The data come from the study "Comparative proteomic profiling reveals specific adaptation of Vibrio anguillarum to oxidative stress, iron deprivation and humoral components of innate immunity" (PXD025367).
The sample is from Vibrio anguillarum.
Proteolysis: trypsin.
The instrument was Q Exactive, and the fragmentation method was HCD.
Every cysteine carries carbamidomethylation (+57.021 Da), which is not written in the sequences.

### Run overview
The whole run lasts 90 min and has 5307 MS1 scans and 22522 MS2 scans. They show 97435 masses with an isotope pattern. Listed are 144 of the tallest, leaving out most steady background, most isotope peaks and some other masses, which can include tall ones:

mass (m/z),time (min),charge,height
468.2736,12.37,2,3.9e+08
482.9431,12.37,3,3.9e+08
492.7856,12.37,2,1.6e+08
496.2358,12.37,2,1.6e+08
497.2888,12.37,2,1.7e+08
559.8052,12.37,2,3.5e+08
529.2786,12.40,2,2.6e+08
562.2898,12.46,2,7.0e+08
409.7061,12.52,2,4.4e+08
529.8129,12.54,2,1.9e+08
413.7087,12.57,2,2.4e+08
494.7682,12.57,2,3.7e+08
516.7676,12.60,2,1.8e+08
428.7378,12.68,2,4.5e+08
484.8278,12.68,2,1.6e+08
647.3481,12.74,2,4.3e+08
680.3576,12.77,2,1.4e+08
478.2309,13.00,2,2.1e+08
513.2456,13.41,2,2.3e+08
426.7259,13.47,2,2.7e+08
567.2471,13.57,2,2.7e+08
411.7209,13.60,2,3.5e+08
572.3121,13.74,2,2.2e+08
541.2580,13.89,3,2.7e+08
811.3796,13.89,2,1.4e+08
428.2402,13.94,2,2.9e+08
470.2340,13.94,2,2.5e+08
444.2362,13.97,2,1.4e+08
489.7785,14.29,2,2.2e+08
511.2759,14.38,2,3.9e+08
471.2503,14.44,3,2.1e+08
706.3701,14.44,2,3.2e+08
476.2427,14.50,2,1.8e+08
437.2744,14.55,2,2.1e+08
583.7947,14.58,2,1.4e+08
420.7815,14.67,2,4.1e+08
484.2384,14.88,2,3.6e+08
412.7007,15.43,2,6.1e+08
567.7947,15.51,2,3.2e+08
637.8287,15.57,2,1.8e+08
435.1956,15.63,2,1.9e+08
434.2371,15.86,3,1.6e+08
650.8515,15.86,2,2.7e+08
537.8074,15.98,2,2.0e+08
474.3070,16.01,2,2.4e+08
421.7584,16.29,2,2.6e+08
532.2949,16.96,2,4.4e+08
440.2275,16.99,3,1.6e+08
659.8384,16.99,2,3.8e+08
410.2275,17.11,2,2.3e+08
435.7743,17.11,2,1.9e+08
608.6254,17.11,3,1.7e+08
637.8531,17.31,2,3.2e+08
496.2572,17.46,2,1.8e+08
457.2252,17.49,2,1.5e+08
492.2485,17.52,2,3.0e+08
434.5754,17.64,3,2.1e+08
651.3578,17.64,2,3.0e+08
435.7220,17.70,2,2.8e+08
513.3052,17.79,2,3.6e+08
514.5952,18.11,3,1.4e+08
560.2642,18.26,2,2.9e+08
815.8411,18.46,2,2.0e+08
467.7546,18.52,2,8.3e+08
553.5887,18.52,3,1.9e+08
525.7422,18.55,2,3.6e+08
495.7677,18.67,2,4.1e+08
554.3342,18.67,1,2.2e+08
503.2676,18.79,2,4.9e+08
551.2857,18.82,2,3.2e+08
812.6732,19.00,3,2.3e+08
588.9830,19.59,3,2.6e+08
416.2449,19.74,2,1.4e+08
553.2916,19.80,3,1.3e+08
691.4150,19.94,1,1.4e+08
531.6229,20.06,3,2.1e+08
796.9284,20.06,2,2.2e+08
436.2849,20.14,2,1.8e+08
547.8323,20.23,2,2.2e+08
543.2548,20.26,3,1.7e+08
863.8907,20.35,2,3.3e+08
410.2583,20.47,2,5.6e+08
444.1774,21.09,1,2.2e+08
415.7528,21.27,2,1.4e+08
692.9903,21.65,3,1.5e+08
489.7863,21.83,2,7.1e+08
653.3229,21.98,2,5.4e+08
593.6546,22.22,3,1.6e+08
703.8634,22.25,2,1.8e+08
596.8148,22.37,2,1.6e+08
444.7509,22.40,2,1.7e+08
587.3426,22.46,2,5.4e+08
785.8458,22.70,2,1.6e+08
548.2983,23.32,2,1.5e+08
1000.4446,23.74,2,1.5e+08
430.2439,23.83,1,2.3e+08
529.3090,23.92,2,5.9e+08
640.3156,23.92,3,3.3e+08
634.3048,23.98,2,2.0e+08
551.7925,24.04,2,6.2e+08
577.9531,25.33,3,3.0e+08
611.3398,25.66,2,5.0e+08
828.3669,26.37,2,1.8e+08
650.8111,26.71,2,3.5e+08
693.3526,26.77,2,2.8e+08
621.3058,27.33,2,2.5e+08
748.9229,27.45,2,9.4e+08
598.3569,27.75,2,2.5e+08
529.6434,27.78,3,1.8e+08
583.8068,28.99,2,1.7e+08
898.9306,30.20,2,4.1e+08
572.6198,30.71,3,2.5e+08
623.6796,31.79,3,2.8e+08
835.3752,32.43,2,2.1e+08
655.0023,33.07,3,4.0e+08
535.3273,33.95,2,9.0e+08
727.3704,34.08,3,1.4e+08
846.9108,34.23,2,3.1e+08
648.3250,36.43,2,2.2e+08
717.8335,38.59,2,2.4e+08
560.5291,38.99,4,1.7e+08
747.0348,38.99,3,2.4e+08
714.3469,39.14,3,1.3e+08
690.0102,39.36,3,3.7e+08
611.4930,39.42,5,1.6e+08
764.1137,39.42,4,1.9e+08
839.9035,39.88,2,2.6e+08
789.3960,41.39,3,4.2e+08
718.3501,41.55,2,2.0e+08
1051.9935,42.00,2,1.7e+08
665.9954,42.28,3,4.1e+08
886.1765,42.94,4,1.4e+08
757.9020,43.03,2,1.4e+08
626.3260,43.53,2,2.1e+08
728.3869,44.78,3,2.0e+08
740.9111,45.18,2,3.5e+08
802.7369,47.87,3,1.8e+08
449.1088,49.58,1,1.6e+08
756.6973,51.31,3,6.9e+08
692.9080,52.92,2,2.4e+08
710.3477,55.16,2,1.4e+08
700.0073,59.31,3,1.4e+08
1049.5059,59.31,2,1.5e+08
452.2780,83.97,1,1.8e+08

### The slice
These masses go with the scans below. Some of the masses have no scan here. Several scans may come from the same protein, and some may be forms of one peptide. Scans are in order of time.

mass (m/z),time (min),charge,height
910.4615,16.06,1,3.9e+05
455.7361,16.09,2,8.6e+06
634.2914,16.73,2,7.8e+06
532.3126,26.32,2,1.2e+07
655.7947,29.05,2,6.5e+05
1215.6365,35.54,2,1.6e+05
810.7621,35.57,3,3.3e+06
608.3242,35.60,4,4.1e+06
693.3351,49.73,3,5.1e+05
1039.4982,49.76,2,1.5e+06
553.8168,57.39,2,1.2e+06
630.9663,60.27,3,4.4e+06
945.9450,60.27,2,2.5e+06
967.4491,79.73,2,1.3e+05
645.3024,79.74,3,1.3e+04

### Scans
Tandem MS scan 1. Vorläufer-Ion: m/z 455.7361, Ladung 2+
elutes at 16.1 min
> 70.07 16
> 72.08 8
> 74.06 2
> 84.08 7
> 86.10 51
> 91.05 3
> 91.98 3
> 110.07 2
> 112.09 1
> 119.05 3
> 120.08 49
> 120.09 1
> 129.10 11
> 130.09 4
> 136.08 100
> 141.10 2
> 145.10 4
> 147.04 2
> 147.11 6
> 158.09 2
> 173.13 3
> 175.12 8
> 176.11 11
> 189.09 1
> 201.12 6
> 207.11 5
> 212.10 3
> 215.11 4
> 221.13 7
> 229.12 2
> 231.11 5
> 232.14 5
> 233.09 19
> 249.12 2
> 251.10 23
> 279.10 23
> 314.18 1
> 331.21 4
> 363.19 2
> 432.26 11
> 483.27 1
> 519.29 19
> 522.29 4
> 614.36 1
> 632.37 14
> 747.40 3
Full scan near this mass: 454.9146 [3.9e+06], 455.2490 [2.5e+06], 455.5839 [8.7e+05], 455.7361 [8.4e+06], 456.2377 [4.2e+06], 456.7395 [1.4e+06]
Interpretation: YDLSTVGR, firm, 99%
Protein: DNA-directed RNA polymerase subunit beta (rpoB, A0A1Q1L9C9)
Peaks accounted for:
> 70.07 16 ?
> 72.08 8 imm V
> 74.06 2 imm T
> 84.08 7 ?
> 86.10 51 imm L/I
> 91.05 3 ?
> 91.98 3 ?
> 110.07 2 ?
> 112.09 1 imm R-NH3
> 119.05 3 ?
> 120.08 49 ?
> 120.09 1 ?
> 129.10 11 ?
> 130.09 4 ?
> 136.08 100 imm Y
> 141.10 2 ?
> 145.10 4 ?
> 147.04 2 ?
> 147.11 6 ?
> 158.09 2 y1-NH3+
> 173.13 3 int LS-CO
> 175.12 8 y1+
> 176.11 11 ?
> 189.09 1 int ST
> 201.12 6 int LS
> 207.11 5 ?
> 212.10 3 ?
> 215.11 4 y2-NH3+
> 221.13 7 ?
> 229.12 2 int DL
> 231.11 5 ?
> 232.14 5 y2+
> 233.09 19 ?
> 249.12 2 ?
> 251.10 23 a2+
> 279.10 23 b2+
> 314.18 1 y3-NH3+
> 331.21 4 y3+
> 363.19 2 ?
> 432.26 11 y4+
> 483.27 1 ?
> 519.29 19 y5+
> 522.29 4 ?
> 614.36 1 y6-H2O+
> 632.37 14 y6+
> 747.40 3 y7+

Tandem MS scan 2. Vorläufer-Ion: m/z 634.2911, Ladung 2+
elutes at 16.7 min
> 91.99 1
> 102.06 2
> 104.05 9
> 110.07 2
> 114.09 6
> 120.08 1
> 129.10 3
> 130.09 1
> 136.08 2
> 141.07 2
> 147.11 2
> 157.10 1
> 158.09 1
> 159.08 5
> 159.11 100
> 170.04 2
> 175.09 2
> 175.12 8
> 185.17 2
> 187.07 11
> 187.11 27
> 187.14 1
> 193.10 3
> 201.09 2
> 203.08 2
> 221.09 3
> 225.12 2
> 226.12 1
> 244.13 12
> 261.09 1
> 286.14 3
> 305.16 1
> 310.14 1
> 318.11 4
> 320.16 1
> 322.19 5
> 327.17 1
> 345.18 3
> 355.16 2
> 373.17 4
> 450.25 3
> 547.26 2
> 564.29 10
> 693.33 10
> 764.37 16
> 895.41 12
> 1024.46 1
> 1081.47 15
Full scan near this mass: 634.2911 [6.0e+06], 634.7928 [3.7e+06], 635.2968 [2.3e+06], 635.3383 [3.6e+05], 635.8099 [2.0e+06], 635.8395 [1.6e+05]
Interpretation: SVGEMAENQFR, firm, 99%
Protein: DNA-directed RNA polymerase subunit beta (rpoB, A0A1Q1L9C9)
Peaks accounted for:
> 91.99 1 ?
> 102.06 2 imm E
> 104.05 9 imm M
> 110.07 2 ?
> 114.09 6 ?
> 120.08 1 imm F
> 129.10 3 int VG-CO
> 130.09 1 ?
> 136.08 2 ?
> 141.07 2 ?
> 147.11 2 ?
> 157.10 1 int VG
> 158.09 1 y1-NH3+
> 159.08 5 int GE-CO
> 159.11 100 a2+
> 170.04 2 ?
> 175.09 2 int MA-CO
> 175.12 8 y1+
> 185.17 2 ?
> 187.07 11 int GE
> 187.11 27 b2+
> 187.14 1 ?
> 193.10 3 ?
> 201.09 2 int AE
> 203.08 2 int MA
> 221.09 3 ?
> 225.12 2 ?
> 226.12 1 b3-H2O+
> 244.13 12 b3+
> 261.09 1 int EM
> 286.14 3 int VGE
> 305.16 1 y2-NH3+
> 310.14 1 ?
> 318.11 4 int GEM
> 320.16 1 ?
> 322.19 5 y2+
> 327.17 1 ?
> 345.18 3 a4+
> 355.16 2 b4-H2O+
> 373.17 4 b4+
> 450.25 3 y3+
> 547.26 2 y4-NH3+
> 564.29 10 y4+
> 693.33 10 y5+
> 764.37 16 y6+
> 895.41 12 y7+
> 1024.46 1 y8+
> 1081.47 15 y9+

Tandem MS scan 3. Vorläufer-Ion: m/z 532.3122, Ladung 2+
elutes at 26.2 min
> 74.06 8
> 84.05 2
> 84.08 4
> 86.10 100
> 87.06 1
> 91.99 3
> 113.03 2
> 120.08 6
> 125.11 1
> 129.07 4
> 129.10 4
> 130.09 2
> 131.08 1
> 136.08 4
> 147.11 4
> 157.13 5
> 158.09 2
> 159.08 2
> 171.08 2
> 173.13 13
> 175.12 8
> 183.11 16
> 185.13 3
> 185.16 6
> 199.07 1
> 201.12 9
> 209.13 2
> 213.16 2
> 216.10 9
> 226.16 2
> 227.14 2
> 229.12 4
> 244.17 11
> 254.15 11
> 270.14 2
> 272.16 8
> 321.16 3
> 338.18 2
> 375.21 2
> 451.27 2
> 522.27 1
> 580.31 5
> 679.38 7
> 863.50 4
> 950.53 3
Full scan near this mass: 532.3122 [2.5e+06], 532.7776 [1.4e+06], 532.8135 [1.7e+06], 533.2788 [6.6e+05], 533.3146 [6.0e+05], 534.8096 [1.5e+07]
Interpretation: ISALVEIYR, firm, 99%
Protein: DNA-directed RNA polymerase subunit beta (rpoB, A0A1Q1L9C9)
Peaks accounted for:
> 74.06 8 ?
> 84.05 2 imm E-H2O
> 84.08 4 ?
> 86.10 100 imm L/I
> 87.06 1 ?
> 91.99 3 ?
> 113.03 2 ?
> 120.08 6 ?
> 125.11 1 ?
> 129.07 4 ?
> 129.10 4 ?
> 130.09 2 ?
> 131.08 1 int SA-CO
> 136.08 4 imm Y
> 147.11 4 ?
> 157.13 5 int AL-CO
> 158.09 2 y1-NH3+
> 159.08 2 int SA
> 171.08 2 ?
> 173.13 13 a2+
> 175.12 8 y1+
> 183.11 16 b2-H2O+
> 185.13 3 int AL
> 185.16 6 int LV-CO
> 199.07 1 ?
> 201.12 9 b2+
> 209.13 2 ?
> 213.16 2 int LV
> 216.10 9 ?
> 226.16 2 ?
> 227.14 2 ?
> 229.12 4 int VE
> 244.17 11 a3+
> 254.15 11 b3-H2O+
> 270.14 2 ?
> 272.16 8 b3+
> 321.16 3 y2-NH3+
> 338.18 2 y2+
> 375.21 2 ?
> 451.27 2 y3+
> 522.27 1 ?
> 580.31 5 y4+
> 679.38 7 y5+
> 863.50 4 y7+
> 950.53 3 y8+

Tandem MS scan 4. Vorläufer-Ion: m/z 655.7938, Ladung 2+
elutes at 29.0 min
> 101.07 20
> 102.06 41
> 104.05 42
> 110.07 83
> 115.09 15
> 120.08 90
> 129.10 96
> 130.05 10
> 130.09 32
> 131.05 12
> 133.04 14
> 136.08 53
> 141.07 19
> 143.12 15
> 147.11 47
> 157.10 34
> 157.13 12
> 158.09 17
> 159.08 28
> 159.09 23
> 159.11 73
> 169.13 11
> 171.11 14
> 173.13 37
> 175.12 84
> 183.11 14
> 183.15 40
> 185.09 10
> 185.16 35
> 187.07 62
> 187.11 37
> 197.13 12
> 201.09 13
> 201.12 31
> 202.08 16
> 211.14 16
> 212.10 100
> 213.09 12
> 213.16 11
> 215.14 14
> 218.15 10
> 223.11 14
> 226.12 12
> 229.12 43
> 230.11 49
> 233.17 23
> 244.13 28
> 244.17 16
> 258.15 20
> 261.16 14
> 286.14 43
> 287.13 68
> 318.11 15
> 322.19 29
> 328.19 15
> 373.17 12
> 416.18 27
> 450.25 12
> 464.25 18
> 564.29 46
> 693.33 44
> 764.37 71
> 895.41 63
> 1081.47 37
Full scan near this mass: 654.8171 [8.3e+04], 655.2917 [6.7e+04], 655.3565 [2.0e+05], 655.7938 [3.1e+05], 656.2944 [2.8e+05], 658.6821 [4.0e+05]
Against scan 2, the neutral mass is about 43.01 Da heavier. The peaks in common include that scan's y1+, y2+, y3+, y4+, y5+, y6+, y7+ and y9+. Shifted by that mass: scan 2's b2+ to 230.11, b3+ to 287.13, b4+ to 416.18.
Interpretation: (carb)-SVGEMAENQFR, good, 90%
Protein: DNA-directed RNA polymerase subunit beta (rpoB, A0A1Q1L9C9)
Peaks accounted for:
> 101.07 20 imm Q
> 102.06 41 imm E
> 104.05 42 imm M
> 110.07 83 ?
> 115.09 15 ?
> 120.08 90 imm F
> 129.10 96 ?
> 130.05 10 ?
> 130.09 32 ?
> 131.05 12 b1+
> 133.04 14 ?
> 136.08 53 ?
> 141.07 19 ?
> 143.12 15 ?
> 147.11 47 ?
> 157.10 34 ?
> 157.13 12 ?
> 158.09 17 y1-NH3+
> 159.08 28 ?
> 159.09 23 ?
> 159.11 73 ?
> 169.13 11 ?
> 171.11 14 ?
> 173.13 37 ?
> 175.12 84 y1+
> 183.11 14 ?
> 183.15 40 ?
> 185.09 10 ?
> 185.16 35 ?
> 187.07 62 ?
> 187.11 37 ?
> 197.13 12 ?
> 201.09 13 ?
> 201.12 31 ?
> 202.08 16 ?
> 211.14 16 ?
> 212.10 100 b2-H2O+
> 213.09 12 ?
> 213.16 11 ?
> 215.14 14 ?
> 218.15 10 ?
> 223.11 14 ?
> 226.12 12 ?
> 229.12 43 ?
> 230.11 49 b2+
> 233.17 23 ?
> 244.13 28 ?
> 244.17 16 ?
> 258.15 20 ?
> 261.16 14 ?
> 286.14 43 int VGE
> 287.13 68 b3+
> 318.11 15 int GEM
> 322.19 29 y2+
> 328.19 15 ?
> 373.17 12 ?
> 416.18 27 b4+
> 450.25 12 y3+
> 464.25 18 ?
> 564.29 46 y4+
> 693.33 44 y5+
> 764.37 71 y6+
> 895.41 63 y7+
> 1081.47 37 y9+

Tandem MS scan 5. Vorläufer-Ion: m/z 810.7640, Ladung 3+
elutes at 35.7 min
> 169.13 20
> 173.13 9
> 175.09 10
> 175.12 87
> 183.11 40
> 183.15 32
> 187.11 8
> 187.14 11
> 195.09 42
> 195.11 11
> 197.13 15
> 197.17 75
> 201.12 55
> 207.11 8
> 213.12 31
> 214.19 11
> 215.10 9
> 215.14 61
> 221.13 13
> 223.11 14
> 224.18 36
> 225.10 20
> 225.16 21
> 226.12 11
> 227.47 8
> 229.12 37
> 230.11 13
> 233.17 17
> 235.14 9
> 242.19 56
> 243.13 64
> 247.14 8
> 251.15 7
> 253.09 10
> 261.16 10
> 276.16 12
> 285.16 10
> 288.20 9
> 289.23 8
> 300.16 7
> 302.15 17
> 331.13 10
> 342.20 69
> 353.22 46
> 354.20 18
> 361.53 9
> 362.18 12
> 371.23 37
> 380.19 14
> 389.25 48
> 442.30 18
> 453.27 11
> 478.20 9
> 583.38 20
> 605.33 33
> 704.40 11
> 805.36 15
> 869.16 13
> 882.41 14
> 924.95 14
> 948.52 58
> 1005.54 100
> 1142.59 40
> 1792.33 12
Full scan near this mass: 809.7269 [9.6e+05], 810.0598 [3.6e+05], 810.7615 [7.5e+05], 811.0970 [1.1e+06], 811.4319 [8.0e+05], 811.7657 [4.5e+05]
Interpretation: KLEVLFTNDLDHGPFVSETLR, firm, 99%
Protein: DNA-directed RNA polymerase subunit beta (rpoB, A0A1Q1L9C9)
Peaks accounted for:
> 169.13 20 ?
> 173.13 9 ?
> 175.09 10 ?
> 175.12 87 y1+
> 183.11 40 ?
> 183.15 32 ?
> 187.11 8 int VS
> 187.14 11 int TL-CO
> 195.09 42 int HG
> 195.11 11 ?
> 197.13 15 int TL-H2O
> 197.17 75 ?
> 201.12 55 int EV-CO
> 207.11 8 ?
> 213.12 31 ?
> 214.19 11 a2+
> 215.10 9 ?
> 215.14 61 int TL
> 221.13 13 ?
> 223.11 14 ?
> 224.18 36 b2-H2O+
> 225.10 20 int DH-CO
> 225.16 21 b2-NH3+
> 226.12 11 ?
> 227.47 8 ?
> 229.12 37 int EV
> 230.11 13 ?
> 233.17 17 int LF-CO
> 235.14 9 ?
> 242.19 56 b2+
> 243.13 64 int LE
> 247.14 8 int FV
> 251.15 7 ?
> 253.09 10 int DH
> 261.16 10 int LF
> 276.16 12 ?
> 285.16 10 ?
> 288.20 9 y2+
> 289.23 8 ?
> 300.16 7 ?
> 302.15 17 int GPF
> 331.13 10 int TND
> 342.20 69 int LEV
> 353.22 46 b3-H2O+
> 354.20 18 b3-NH3+
> 361.53 9 ?
> 362.18 12 ?
> 371.23 37 b3+
> 380.19 14 ?
> 389.25 48 y3+
> 442.30 18 ?
> 453.27 11 b4-NH3+
> 478.20 9 int FTND
> 583.38 20 b5+
> 605.33 33 y5+
> 704.40 11 y6+
> 805.36 15 ?
> 869.16 13 ?
> 882.41 14 ?
> 924.95 14 ?
> 948.52 58 y8+
> 1005.54 100 y9+
> 1142.59 40 y10+
> 1792.33 12 ?

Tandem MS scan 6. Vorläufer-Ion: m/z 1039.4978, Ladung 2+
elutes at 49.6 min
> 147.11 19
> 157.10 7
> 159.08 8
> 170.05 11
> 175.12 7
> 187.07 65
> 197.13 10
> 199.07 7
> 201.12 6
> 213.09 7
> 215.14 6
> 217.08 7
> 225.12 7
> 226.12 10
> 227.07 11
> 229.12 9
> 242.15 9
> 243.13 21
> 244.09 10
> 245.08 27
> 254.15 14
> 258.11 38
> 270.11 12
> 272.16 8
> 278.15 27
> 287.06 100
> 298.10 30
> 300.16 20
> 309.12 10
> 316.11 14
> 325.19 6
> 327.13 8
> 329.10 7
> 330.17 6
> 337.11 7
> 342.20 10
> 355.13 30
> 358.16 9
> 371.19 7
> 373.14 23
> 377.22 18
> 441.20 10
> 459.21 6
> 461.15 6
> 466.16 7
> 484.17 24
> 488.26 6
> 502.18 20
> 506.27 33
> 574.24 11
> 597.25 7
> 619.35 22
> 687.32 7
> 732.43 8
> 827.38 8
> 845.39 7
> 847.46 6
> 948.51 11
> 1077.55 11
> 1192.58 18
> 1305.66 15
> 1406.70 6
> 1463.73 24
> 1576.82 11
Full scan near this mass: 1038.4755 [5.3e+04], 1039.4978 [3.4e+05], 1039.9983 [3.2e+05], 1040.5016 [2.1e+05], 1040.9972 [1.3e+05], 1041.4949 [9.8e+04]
Interpretation: EDAGELGTLDETDIIEVMK, firm, 99%
Protein: DNA-directed RNA polymerase subunit beta (rpoB, A0A1Q1L9C9)
Peaks accounted for:
> 147.11 19 y1+
> 157.10 7 ?
> 159.08 8 int GT
> 170.05 11 ?
> 175.12 7 ?
> 187.07 65 int DA
> 197.13 10 int TL-H2O
> 199.07 7 ?
> 201.12 6 int LD-CO
> 213.09 7 ?
> 215.14 6 int TL
> 217.08 7 a2+
> 225.12 7 int EL-H2O
> 226.12 10 ?
> 227.07 11 b2-H2O+
> 229.12 9 int LD
> 242.15 9 ?
> 243.13 21 int EL
> 244.09 10 int DAG
> 245.08 27 b2+
> 254.15 14 int LGT-H2O
> 258.11 38 int AGE
> 270.11 12 ?
> 272.16 8 int LGT
> 278.15 27 y2+
> 287.06 100 ?
> 298.10 30 b3-H2O+
> 300.16 20 int GEL
> 309.12 10 ?
> 316.11 14 b3+
> 325.19 6 ?
> 327.13 8 ?
> 329.10 7 ?
> 330.17 6 int TLD
> 337.11 7 ?
> 342.20 10 int DII
> 355.13 30 b4-H2O+
> 358.16 9 int LDE
> 371.19 7 int AGEL
> 373.14 23 b4+
> 377.22 18 y3+
> 441.20 10 ?
> 459.21 6 int TLDE
> 461.15 6 int DETD
> 466.16 7 ?
> 484.17 24 b5-H2O+
> 488.26 6 y4-H2O+
> 502.18 20 b5+
> 506.27 33 y4+
> 574.24 11 ?
> 597.25 7 b6-H2O+
> 619.35 22 y5+
> 687.32 7 ?
> 732.43 8 y6+
> 827.38 8 ?
> 845.39 7 ?
> 847.46 6 y7+
> 948.51 11 y8+
> 1077.55 11 y9+
> 1192.58 18 y10+
> 1305.66 15 y11+
> 1406.70 6 y12+
> 1463.73 24 y13+
> 1576.82 11 y14+

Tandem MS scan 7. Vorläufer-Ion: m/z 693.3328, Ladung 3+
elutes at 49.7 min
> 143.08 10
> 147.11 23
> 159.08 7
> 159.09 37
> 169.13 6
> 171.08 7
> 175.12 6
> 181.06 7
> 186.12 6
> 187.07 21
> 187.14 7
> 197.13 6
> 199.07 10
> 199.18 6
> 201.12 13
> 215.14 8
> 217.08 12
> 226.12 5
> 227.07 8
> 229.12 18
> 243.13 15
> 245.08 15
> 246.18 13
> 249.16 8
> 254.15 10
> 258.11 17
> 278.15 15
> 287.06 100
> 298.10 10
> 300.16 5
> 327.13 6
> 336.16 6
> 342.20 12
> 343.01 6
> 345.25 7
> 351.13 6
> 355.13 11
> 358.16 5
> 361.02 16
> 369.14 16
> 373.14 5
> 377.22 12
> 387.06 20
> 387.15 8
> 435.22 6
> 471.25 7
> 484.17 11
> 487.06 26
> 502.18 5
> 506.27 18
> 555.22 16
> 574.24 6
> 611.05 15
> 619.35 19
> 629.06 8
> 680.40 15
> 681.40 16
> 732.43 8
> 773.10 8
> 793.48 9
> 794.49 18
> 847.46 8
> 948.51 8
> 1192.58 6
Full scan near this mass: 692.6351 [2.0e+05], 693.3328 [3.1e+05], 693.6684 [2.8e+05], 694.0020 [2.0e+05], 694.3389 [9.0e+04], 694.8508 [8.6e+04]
Same neutral mass as scan 6, in a different charge state and at about the same time. The peaks in common include that scan's y2+, y3+, y4+, y5+, y6+, y7+, y8+ and y10+.
Interpretation: EDAGELGTLDETDIIEVMK, firm, 99%
Protein: DNA-directed RNA polymerase subunit beta (rpoB, A0A1Q1L9C9)
Peaks accounted for:
> 143.08 10 ?
> 147.11 23 y1+
> 159.08 7 ?
> 159.09 37 ?
> 169.13 6 ?
> 171.08 7 ?
> 175.12 6 ?
> 181.06 7 ?
> 186.12 6 ?
> 187.07 21 ?
> 187.14 7 ?
> 197.13 6 ?
> 199.07 10 ?
> 199.18 6 ?
> 201.12 13 ?
> 215.14 8 ?
> 217.08 12 a2+
> 226.12 5 ?
> 227.07 8 b2-H2O+
> 229.12 18 ?
> 243.13 15 ?
> 245.08 15 b2+
> 246.18 13 ?
> 249.16 8 ?
> 254.15 10 ?
> 258.11 17 int AGE
> 278.15 15 y2+
> 287.06 100 ?
> 298.10 10 b3-H2O+
> 300.16 5 int GEL
> 327.13 6 ?
> 336.16 6 ?
> 342.20 12 int DII
> 343.01 6 ?
> 345.25 7 ?
> 351.13 6 ?
> 355.13 11 b4-H2O+
> 358.16 5 int LDE
> 361.02 16 ?
> 369.14 16 ?
> 373.14 5 b4+
> 377.22 12 y3+
> 387.06 20 ?
> 387.15 8 ?
> 435.22 6 ?
> 471.25 7 int DIIE
> 484.17 11 b5-H2O+
> 487.06 26 ?
> 502.18 5 b5+
> 506.27 18 y4+
> 555.22 16 ?
> 574.24 6 ?
> 611.05 15 ?
> 619.35 19 y5+
> 629.06 8 ?
> 680.40 15 ?
> 681.40 16 ?
> 732.43 8 y6+
> 773.10 8 ?
> 793.48 9 ?
> 794.49 18 ?
> 847.46 8 y7+
> 948.51 8 y8+
> 1192.58 6 y10+

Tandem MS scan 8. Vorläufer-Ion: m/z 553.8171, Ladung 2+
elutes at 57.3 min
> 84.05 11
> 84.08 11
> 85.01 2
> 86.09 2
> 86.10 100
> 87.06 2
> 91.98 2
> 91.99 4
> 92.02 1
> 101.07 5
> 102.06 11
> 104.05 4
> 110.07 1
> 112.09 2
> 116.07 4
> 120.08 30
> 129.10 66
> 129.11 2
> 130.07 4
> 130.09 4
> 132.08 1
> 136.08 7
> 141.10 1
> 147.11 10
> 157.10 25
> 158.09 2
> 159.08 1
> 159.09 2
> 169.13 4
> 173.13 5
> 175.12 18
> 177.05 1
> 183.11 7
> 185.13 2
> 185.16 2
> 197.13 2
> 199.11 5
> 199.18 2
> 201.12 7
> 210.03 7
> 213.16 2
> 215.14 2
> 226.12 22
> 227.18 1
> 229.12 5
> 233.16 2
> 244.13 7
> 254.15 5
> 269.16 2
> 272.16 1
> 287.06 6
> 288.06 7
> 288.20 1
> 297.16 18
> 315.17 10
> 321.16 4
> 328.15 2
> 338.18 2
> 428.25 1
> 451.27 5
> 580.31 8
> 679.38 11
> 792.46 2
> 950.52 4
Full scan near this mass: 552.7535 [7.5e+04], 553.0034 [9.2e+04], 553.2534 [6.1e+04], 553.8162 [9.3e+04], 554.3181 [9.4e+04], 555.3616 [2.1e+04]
Against scan 3, this peptide measures about 43.01 Da heavier. The peaks in common include scan 3's y1+, y2+, y3+, y4+, y5+ and y8+. Shifted by that mass: that scan's b2+ to 244.13, b3+ to 315.17.
Interpretation: (carb)-ISALVEIYR, good, 90%
Protein: DNA-directed RNA polymerase subunit beta (rpoB, A0A1Q1L9C9)
Peaks accounted for:
> 84.05 11 imm E-H2O
> 84.08 11 ?
> 85.01 2 ?
> 86.09 2 ?
> 86.10 100 imm L/I
> 87.06 2 ?
> 91.98 2 ?
> 91.99 4 ?
> 92.02 1 ?
> 101.07 5 ?
> 102.06 11 imm E
> 104.05 4 ?
> 110.07 1 ?
> 112.09 2 imm R-NH3
> 116.07 4 ?
> 120.08 30 ?
> 129.10 66 a1+
> 129.11 2 ?
> 130.07 4 ?
> 130.09 4 ?
> 132.08 1 ?
> 136.08 7 imm Y
> 141.10 1 ?
> 147.11 10 ?
> 157.10 25 b1+
> 158.09 2 y1-NH3+
> 159.08 1 int SA
> 159.09 2 ?
> 169.13 4 ?
> 173.13 5 ?
> 175.12 18 y1+
> 177.05 1 ?
> 183.11 7 ?
> 185.13 2 int AL
> 185.16 2 int LV-CO
> 197.13 2 ?
> 199.11 5 ?
> 199.18 2 ?
> 201.12 7 int VE-CO
> 210.03 7 ?
> 213.16 2 int LV
> 215.14 2 ?
> 226.12 22 b2-H2O+
> 227.18 1 ?
> 229.12 5 int VE
> 233.16 2 ?
> 244.13 7 b2+
> 254.15 5 int SAL-H2O
> 269.16 2 ?
> 272.16 1 int SAL
> 287.06 6 ?
> 288.06 7 ?
> 288.20 1 ?
> 297.16 18 b3-H2O+
> 315.17 10 b3+
> 321.16 4 y2-NH3+
> 328.15 2 ?
> 338.18 2 y2+
> 428.25 1 b4+
> 451.27 5 y3+
> 580.31 8 y4+
> 679.38 11 y5+
> 792.46 2 y6+
> 950.52 4 y8+

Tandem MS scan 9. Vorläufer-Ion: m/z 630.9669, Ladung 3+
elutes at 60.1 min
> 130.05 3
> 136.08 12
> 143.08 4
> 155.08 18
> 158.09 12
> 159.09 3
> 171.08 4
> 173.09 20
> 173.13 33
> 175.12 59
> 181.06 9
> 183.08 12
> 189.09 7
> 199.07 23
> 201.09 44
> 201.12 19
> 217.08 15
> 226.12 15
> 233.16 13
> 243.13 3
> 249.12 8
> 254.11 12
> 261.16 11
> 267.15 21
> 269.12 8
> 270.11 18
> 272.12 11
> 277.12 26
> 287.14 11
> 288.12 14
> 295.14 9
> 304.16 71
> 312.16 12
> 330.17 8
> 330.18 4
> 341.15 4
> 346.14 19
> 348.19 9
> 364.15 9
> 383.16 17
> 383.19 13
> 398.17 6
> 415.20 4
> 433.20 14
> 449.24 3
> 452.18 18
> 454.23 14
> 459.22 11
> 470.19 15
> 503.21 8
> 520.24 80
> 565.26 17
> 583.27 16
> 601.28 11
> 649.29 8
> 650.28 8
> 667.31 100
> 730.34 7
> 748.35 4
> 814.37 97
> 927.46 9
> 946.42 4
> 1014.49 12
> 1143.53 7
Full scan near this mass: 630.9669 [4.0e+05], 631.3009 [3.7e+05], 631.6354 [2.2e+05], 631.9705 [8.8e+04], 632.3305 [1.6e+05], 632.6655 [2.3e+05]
Interpretation: EAAESLFESLFFSEER, firm, 99%
Protein: DNA-directed RNA polymerase subunit beta (rpoB, A0A1Q1L9C9)
Peaks accounted for:
> 130.05 3 ?
> 136.08 12 ?
> 143.08 4 int AA
> 155.08 18 ?
> 158.09 12 y1-NH3+
> 159.09 3 ?
> 171.08 4 ?
> 173.09 20 a2+
> 173.13 33 int SL-CO
> 175.12 59 y1+
> 181.06 9 ?
> 183.08 12 b2-H2O+
> 189.09 7 int ES-CO
> 199.07 23 int ES-H2O
> 201.09 44 b2+
> 201.12 19 int SL
> 217.08 15 int ES
> 226.12 15 ?
> 233.16 13 int LF-CO
> 243.13 3 ?
> 249.12 8 int FE-CO
> 254.11 12 b3-H2O+
> 261.16 11 int LF
> 267.15 21 int FF-CO
> 269.12 8 ?
> 270.11 18 int AES-H2O
> 272.12 11 b3+
> 277.12 26 int FE
> 287.14 11 y2-NH3+
> 288.12 14 int AES
> 295.14 9 int FF
> 304.16 71 y2+
> 312.16 12 int ESL-H2O
> 330.17 8 int ESL
> 330.18 4 int SLF-H2O
> 341.15 4 ?
> 346.14 19 int FES-H2O
> 348.19 9 int SLF
> 364.15 9 int FES
> 383.16 17 b4-H2O+
> 383.19 13 ?
> 398.17 6 ?
> 415.20 4 y3-H2O+
> 433.20 14 y3+
> 449.24 3 ?
> 452.18 18 ?
> 454.23 14 ?
> 459.22 11 ?
> 470.19 15 b5-H2O+
> 503.21 8 y4-NH3+
> 520.24 80 y4+
> 565.26 17 ?
> 583.27 16 b6-H2O+
> 601.28 11 b6+
> 649.29 8 y5-H2O+
> 650.28 8 y5-NH3+
> 667.31 100 y5+
> 730.34 7 b7-H2O+
> 748.35 4 b7+
> 814.37 97 y6+
> 927.46 9 y7+
> 946.42 4 b9-H2O+
> 1014.49 12 y8+
> 1143.53 7 y9+

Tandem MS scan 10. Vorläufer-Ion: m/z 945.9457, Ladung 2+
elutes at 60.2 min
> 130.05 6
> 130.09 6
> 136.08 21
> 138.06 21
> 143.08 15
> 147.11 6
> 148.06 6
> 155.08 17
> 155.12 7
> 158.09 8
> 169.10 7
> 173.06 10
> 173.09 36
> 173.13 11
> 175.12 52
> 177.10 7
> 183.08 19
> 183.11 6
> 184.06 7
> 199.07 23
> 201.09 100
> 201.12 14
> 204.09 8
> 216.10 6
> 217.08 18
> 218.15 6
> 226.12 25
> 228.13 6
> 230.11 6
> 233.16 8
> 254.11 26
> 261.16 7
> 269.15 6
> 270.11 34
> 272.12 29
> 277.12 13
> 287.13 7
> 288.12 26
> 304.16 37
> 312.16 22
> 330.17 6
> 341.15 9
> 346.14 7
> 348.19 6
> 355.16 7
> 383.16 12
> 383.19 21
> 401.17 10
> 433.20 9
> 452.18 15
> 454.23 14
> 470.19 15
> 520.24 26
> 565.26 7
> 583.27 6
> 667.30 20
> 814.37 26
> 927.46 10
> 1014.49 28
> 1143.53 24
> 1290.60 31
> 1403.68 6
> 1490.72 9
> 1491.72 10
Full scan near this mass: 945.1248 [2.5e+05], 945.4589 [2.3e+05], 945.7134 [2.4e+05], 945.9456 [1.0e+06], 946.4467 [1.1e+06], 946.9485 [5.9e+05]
The same neutral mass as scan 9, in a different charge state and at about the same time. Recurring here: scan 9's y2+, y3+, y4+, y5+, y6+, y7+, y8+ and y9+.
Interpretation: EAAESLFESLFFSEER, firm, 99%
Protein: DNA-directed RNA polymerase subunit beta (rpoB, A0A1Q1L9C9)
Peaks accounted for:
> 130.05 6 ?
> 130.09 6 ?
> 136.08 21 ?
> 138.06 21 ?
> 143.08 15 int AA
> 147.11 6 ?
> 148.06 6 ?
> 155.08 17 ?
> 155.12 7 ?
> 158.09 8 y1-NH3+
> 169.10 7 ?
> 173.06 10 ?
> 173.09 36 a2+
> 173.13 11 int SL-CO
> 175.12 52 y1+
> 177.10 7 ?
> 183.08 19 b2-H2O+
> 183.11 6 int SL-H2O
> 184.06 7 ?
> 199.07 23 int ES-H2O
> 201.09 100 b2+
> 201.12 14 int SL
> 204.09 8 ?
> 216.10 6 ?
> 217.08 18 int ES
> 218.15 6 ?
> 226.12 25 ?
> 228.13 6 ?
> 230.11 6 ?
> 233.16 8 int LF-CO
> 254.11 26 b3-H2O+
> 261.16 7 int LF
> 269.15 6 ?
> 270.11 34 int AES-H2O
> 272.12 29 b3+
> 277.12 13 int FE
> 287.13 7 y2-NH3+
> 288.12 26 int AES
> 304.16 37 y2+
> 312.16 22 int ESL-H2O
> 330.17 6 int ESL
> 341.15 9 ?
> 346.14 7 ?
> 348.19 6 int SLF
> 355.16 7 ?
> 383.16 12 b4-H2O+
> 383.19 21 ?
> 401.17 10 b4+
> 433.20 9 y3+
> 452.18 15 ?
> 454.23 14 ?
> 470.19 15 b5-H2O+
> 520.24 26 y4+
> 565.26 7 ?
> 583.27 6 b6-H2O+
> 667.30 20 y5+
> 814.37 26 y6+
> 927.46 10 y7+
> 1014.49 28 y8+
> 1143.53 24 y9+
> 1290.60 31 y10+
> 1403.68 6 y11+
> 1490.72 9 y12+
> 1491.72 10 y12+ M+1

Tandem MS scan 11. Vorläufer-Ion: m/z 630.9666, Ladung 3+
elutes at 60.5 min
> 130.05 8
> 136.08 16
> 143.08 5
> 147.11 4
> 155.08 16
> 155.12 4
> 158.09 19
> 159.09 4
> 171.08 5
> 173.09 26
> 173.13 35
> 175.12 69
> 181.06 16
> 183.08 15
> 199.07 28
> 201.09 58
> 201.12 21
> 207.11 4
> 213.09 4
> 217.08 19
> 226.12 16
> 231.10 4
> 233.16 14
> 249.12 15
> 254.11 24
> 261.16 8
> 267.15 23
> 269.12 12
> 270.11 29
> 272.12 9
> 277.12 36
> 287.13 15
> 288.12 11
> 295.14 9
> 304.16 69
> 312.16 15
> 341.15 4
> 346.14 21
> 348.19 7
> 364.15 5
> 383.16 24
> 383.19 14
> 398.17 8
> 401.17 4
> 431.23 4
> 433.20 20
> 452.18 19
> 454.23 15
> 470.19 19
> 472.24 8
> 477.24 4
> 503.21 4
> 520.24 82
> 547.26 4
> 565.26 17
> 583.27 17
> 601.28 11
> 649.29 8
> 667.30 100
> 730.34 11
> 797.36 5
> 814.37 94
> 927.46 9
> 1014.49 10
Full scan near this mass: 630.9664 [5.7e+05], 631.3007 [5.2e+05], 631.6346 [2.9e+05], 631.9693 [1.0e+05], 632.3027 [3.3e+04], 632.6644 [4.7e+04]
Same precursor as scan 9 and at about the same time. Recurring here: that scan's y1+, y2+, y3+, y4+, y5+, y6+, y7+ and y8+.
Interpretation: EAAESLFESLFFSEER, firm, 99%
Protein: DNA-directed RNA polymerase subunit beta (rpoB, A0A1Q1L9C9)
Peaks accounted for:
> 130.05 8 ?
> 136.08 16 ?
> 143.08 5 int AA
> 147.11 4 ?
> 155.08 16 ?
> 155.12 4 ?
> 158.09 19 y1-NH3+
> 159.09 4 ?
> 171.08 5 ?
> 173.09 26 a2+
> 173.13 35 int SL-CO
> 175.12 69 y1+
> 181.06 16 ?
> 183.08 15 b2-H2O+
> 199.07 28 int ES-H2O
> 201.09 58 b2+
> 201.12 21 int SL
> 207.11 4 ?
> 213.09 4 ?
> 217.08 19 int ES
> 226.12 16 ?
> 231.10 4 ?
> 233.16 14 int LF-CO
> 249.12 15 int FE-CO
> 254.11 24 b3-H2O+
> 261.16 8 int LF
> 267.15 23 int FF-CO
> 269.12 12 ?
> 270.11 29 int AES-H2O
> 272.12 9 b3+
> 277.12 36 int FE
> 287.13 15 y2-NH3+
> 288.12 11 int AES
> 295.14 9 int FF
> 304.16 69 y2+
> 312.16 15 ?
> 341.15 4 ?
> 346.14 21 int FES-H2O
> 348.19 7 int SLF
> 364.15 5 int FES
> 383.16 24 b4-H2O+
> 383.19 14 ?
> 398.17 8 ?
> 401.17 4 b4+
> 431.23 4 ?
> 433.20 20 y3+
> 452.18 19 ?
> 454.23 15 ?
> 470.19 19 b5-H2O+
> 472.24 8 ?
> 477.24 4 int ESLF
> 503.21 4 y4-NH3+
> 520.24 82 y4+
> 547.26 4 ?
> 565.26 17 ?
> 583.27 17 b6-H2O+
> 601.28 11 b6+
> 649.29 8 y5-H2O+
> 667.30 100 y5+
> 730.34 11 b7-H2O+
> 797.36 5 ?
> 814.37 94 y6+
> 927.46 9 y7+
> 1014.49 10 y8+

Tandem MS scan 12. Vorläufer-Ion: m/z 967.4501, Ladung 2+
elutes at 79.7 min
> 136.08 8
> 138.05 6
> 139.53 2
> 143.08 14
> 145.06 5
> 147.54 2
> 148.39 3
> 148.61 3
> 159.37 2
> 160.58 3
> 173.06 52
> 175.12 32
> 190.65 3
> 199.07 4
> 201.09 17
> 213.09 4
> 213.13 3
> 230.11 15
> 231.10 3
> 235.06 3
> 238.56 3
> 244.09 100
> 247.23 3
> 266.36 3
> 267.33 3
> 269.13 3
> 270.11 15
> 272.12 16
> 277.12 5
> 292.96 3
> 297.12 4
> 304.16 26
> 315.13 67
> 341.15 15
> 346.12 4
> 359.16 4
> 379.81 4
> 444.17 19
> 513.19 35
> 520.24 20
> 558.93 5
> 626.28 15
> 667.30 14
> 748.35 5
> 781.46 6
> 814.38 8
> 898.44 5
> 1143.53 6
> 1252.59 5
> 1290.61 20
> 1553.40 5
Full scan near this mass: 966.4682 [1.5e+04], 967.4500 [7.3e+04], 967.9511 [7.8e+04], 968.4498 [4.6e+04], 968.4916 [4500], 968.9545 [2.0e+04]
Relative to scan 9, this peptide measures about 43.01 Da heavier. Shared peaks include scan 9's y1+, y2+, y4+, y5+, y6+ and y9+. Shifted by that mass: that scan's b2+ to 244.09, b3+ to 315.13.
Interpretation: (carb)-EAAESLFESLFFSEER, good, 90%
Protein: DNA-directed RNA polymerase subunit beta (rpoB, A0A1Q1L9C9)
Peaks accounted for:
> 136.08 8 ?
> 138.05 6 ?
> 139.53 2 ?
> 143.08 14 int AA
> 145.06 5 a1+
> 147.54 2 ?
> 148.39 3 ?
> 148.61 3 ?
> 159.37 2 ?
> 160.58 3 ?
> 173.06 52 b1+
> 175.12 32 y1+
> 190.65 3 ?
> 199.07 4 ?
> 201.09 17 int AE
> 213.09 4 ?
> 213.13 3 ?
> 230.11 15 ?
> 231.10 3 ?
> 235.06 3 ?
> 238.56 3 ?
> 244.09 100 b2+
> 247.23 3 ?
> 266.36 3 ?
> 267.33 3 ?
> 269.13 3 ?
> 270.11 15 ?
> 272.12 16 int AAE
> 277.12 5 int FE
> 292.96 3 ?
> 297.12 4 b3-H2O+
> 304.16 26 y2+
> 315.13 67 b3+
> 341.15 15 ?
> 346.12 4 int SEE
> 359.16 4 int AAES
> 379.81 4 ?
> 444.17 19 b4+
> 513.19 35 b5-H2O+
> 520.24 20 y4+
> 558.93 5 ?
> 626.28 15 b6-H2O+
> 667.30 14 y5+
> 748.35 5 ?
> 781.46 6 ?
> 814.38 8 y6+
> 898.44 5 ?
> 1143.53 6 y9+
> 1252.59 5 ?
> 1290.61 20 y10+
> 1553.40 5 ?

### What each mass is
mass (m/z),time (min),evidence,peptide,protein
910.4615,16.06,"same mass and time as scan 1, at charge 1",YDLSTVGR,rpoB
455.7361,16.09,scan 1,YDLSTVGR,rpoB
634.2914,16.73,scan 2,SVGEMAENQFR,rpoB
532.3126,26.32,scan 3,ISALVEIYR,rpoB
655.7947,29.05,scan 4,(carb)-SVGEMAENQFR,rpoB
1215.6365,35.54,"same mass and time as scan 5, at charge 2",KLEVLFTNDLDHGPFVSETLR,rpoB
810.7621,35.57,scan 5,KLEVLFTNDLDHGPFVSETLR,rpoB
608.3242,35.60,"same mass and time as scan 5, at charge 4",KLEVLFTNDLDHGPFVSETLR,rpoB
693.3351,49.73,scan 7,EDAGELGTLDETDIIEVMK,rpoB
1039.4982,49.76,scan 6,EDAGELGTLDETDIIEVMK,rpoB
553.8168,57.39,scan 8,(carb)-ISALVEIYR,rpoB
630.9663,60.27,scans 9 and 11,EAAESLFESLFFSEER,rpoB
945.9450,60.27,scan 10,EAAESLFESLFFSEER,rpoB
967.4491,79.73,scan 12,(carb)-EAAESLFESLFFSEER,rpoB
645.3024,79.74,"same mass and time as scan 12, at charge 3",(carb)-EAAESLFESLFFSEER,rpoB

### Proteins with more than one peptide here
- Scans 1, 2, 3, 4, 5, 6, 7, 8, 9, 10, 11 and 12: 6 peptides of DNA-directed RNA polymerase subunit beta (rpoB, A0A1Q1L9C9). These scans cover residues 332-352, 360-368, 379-402, 412-430 and 455-465 of its 1342 residues.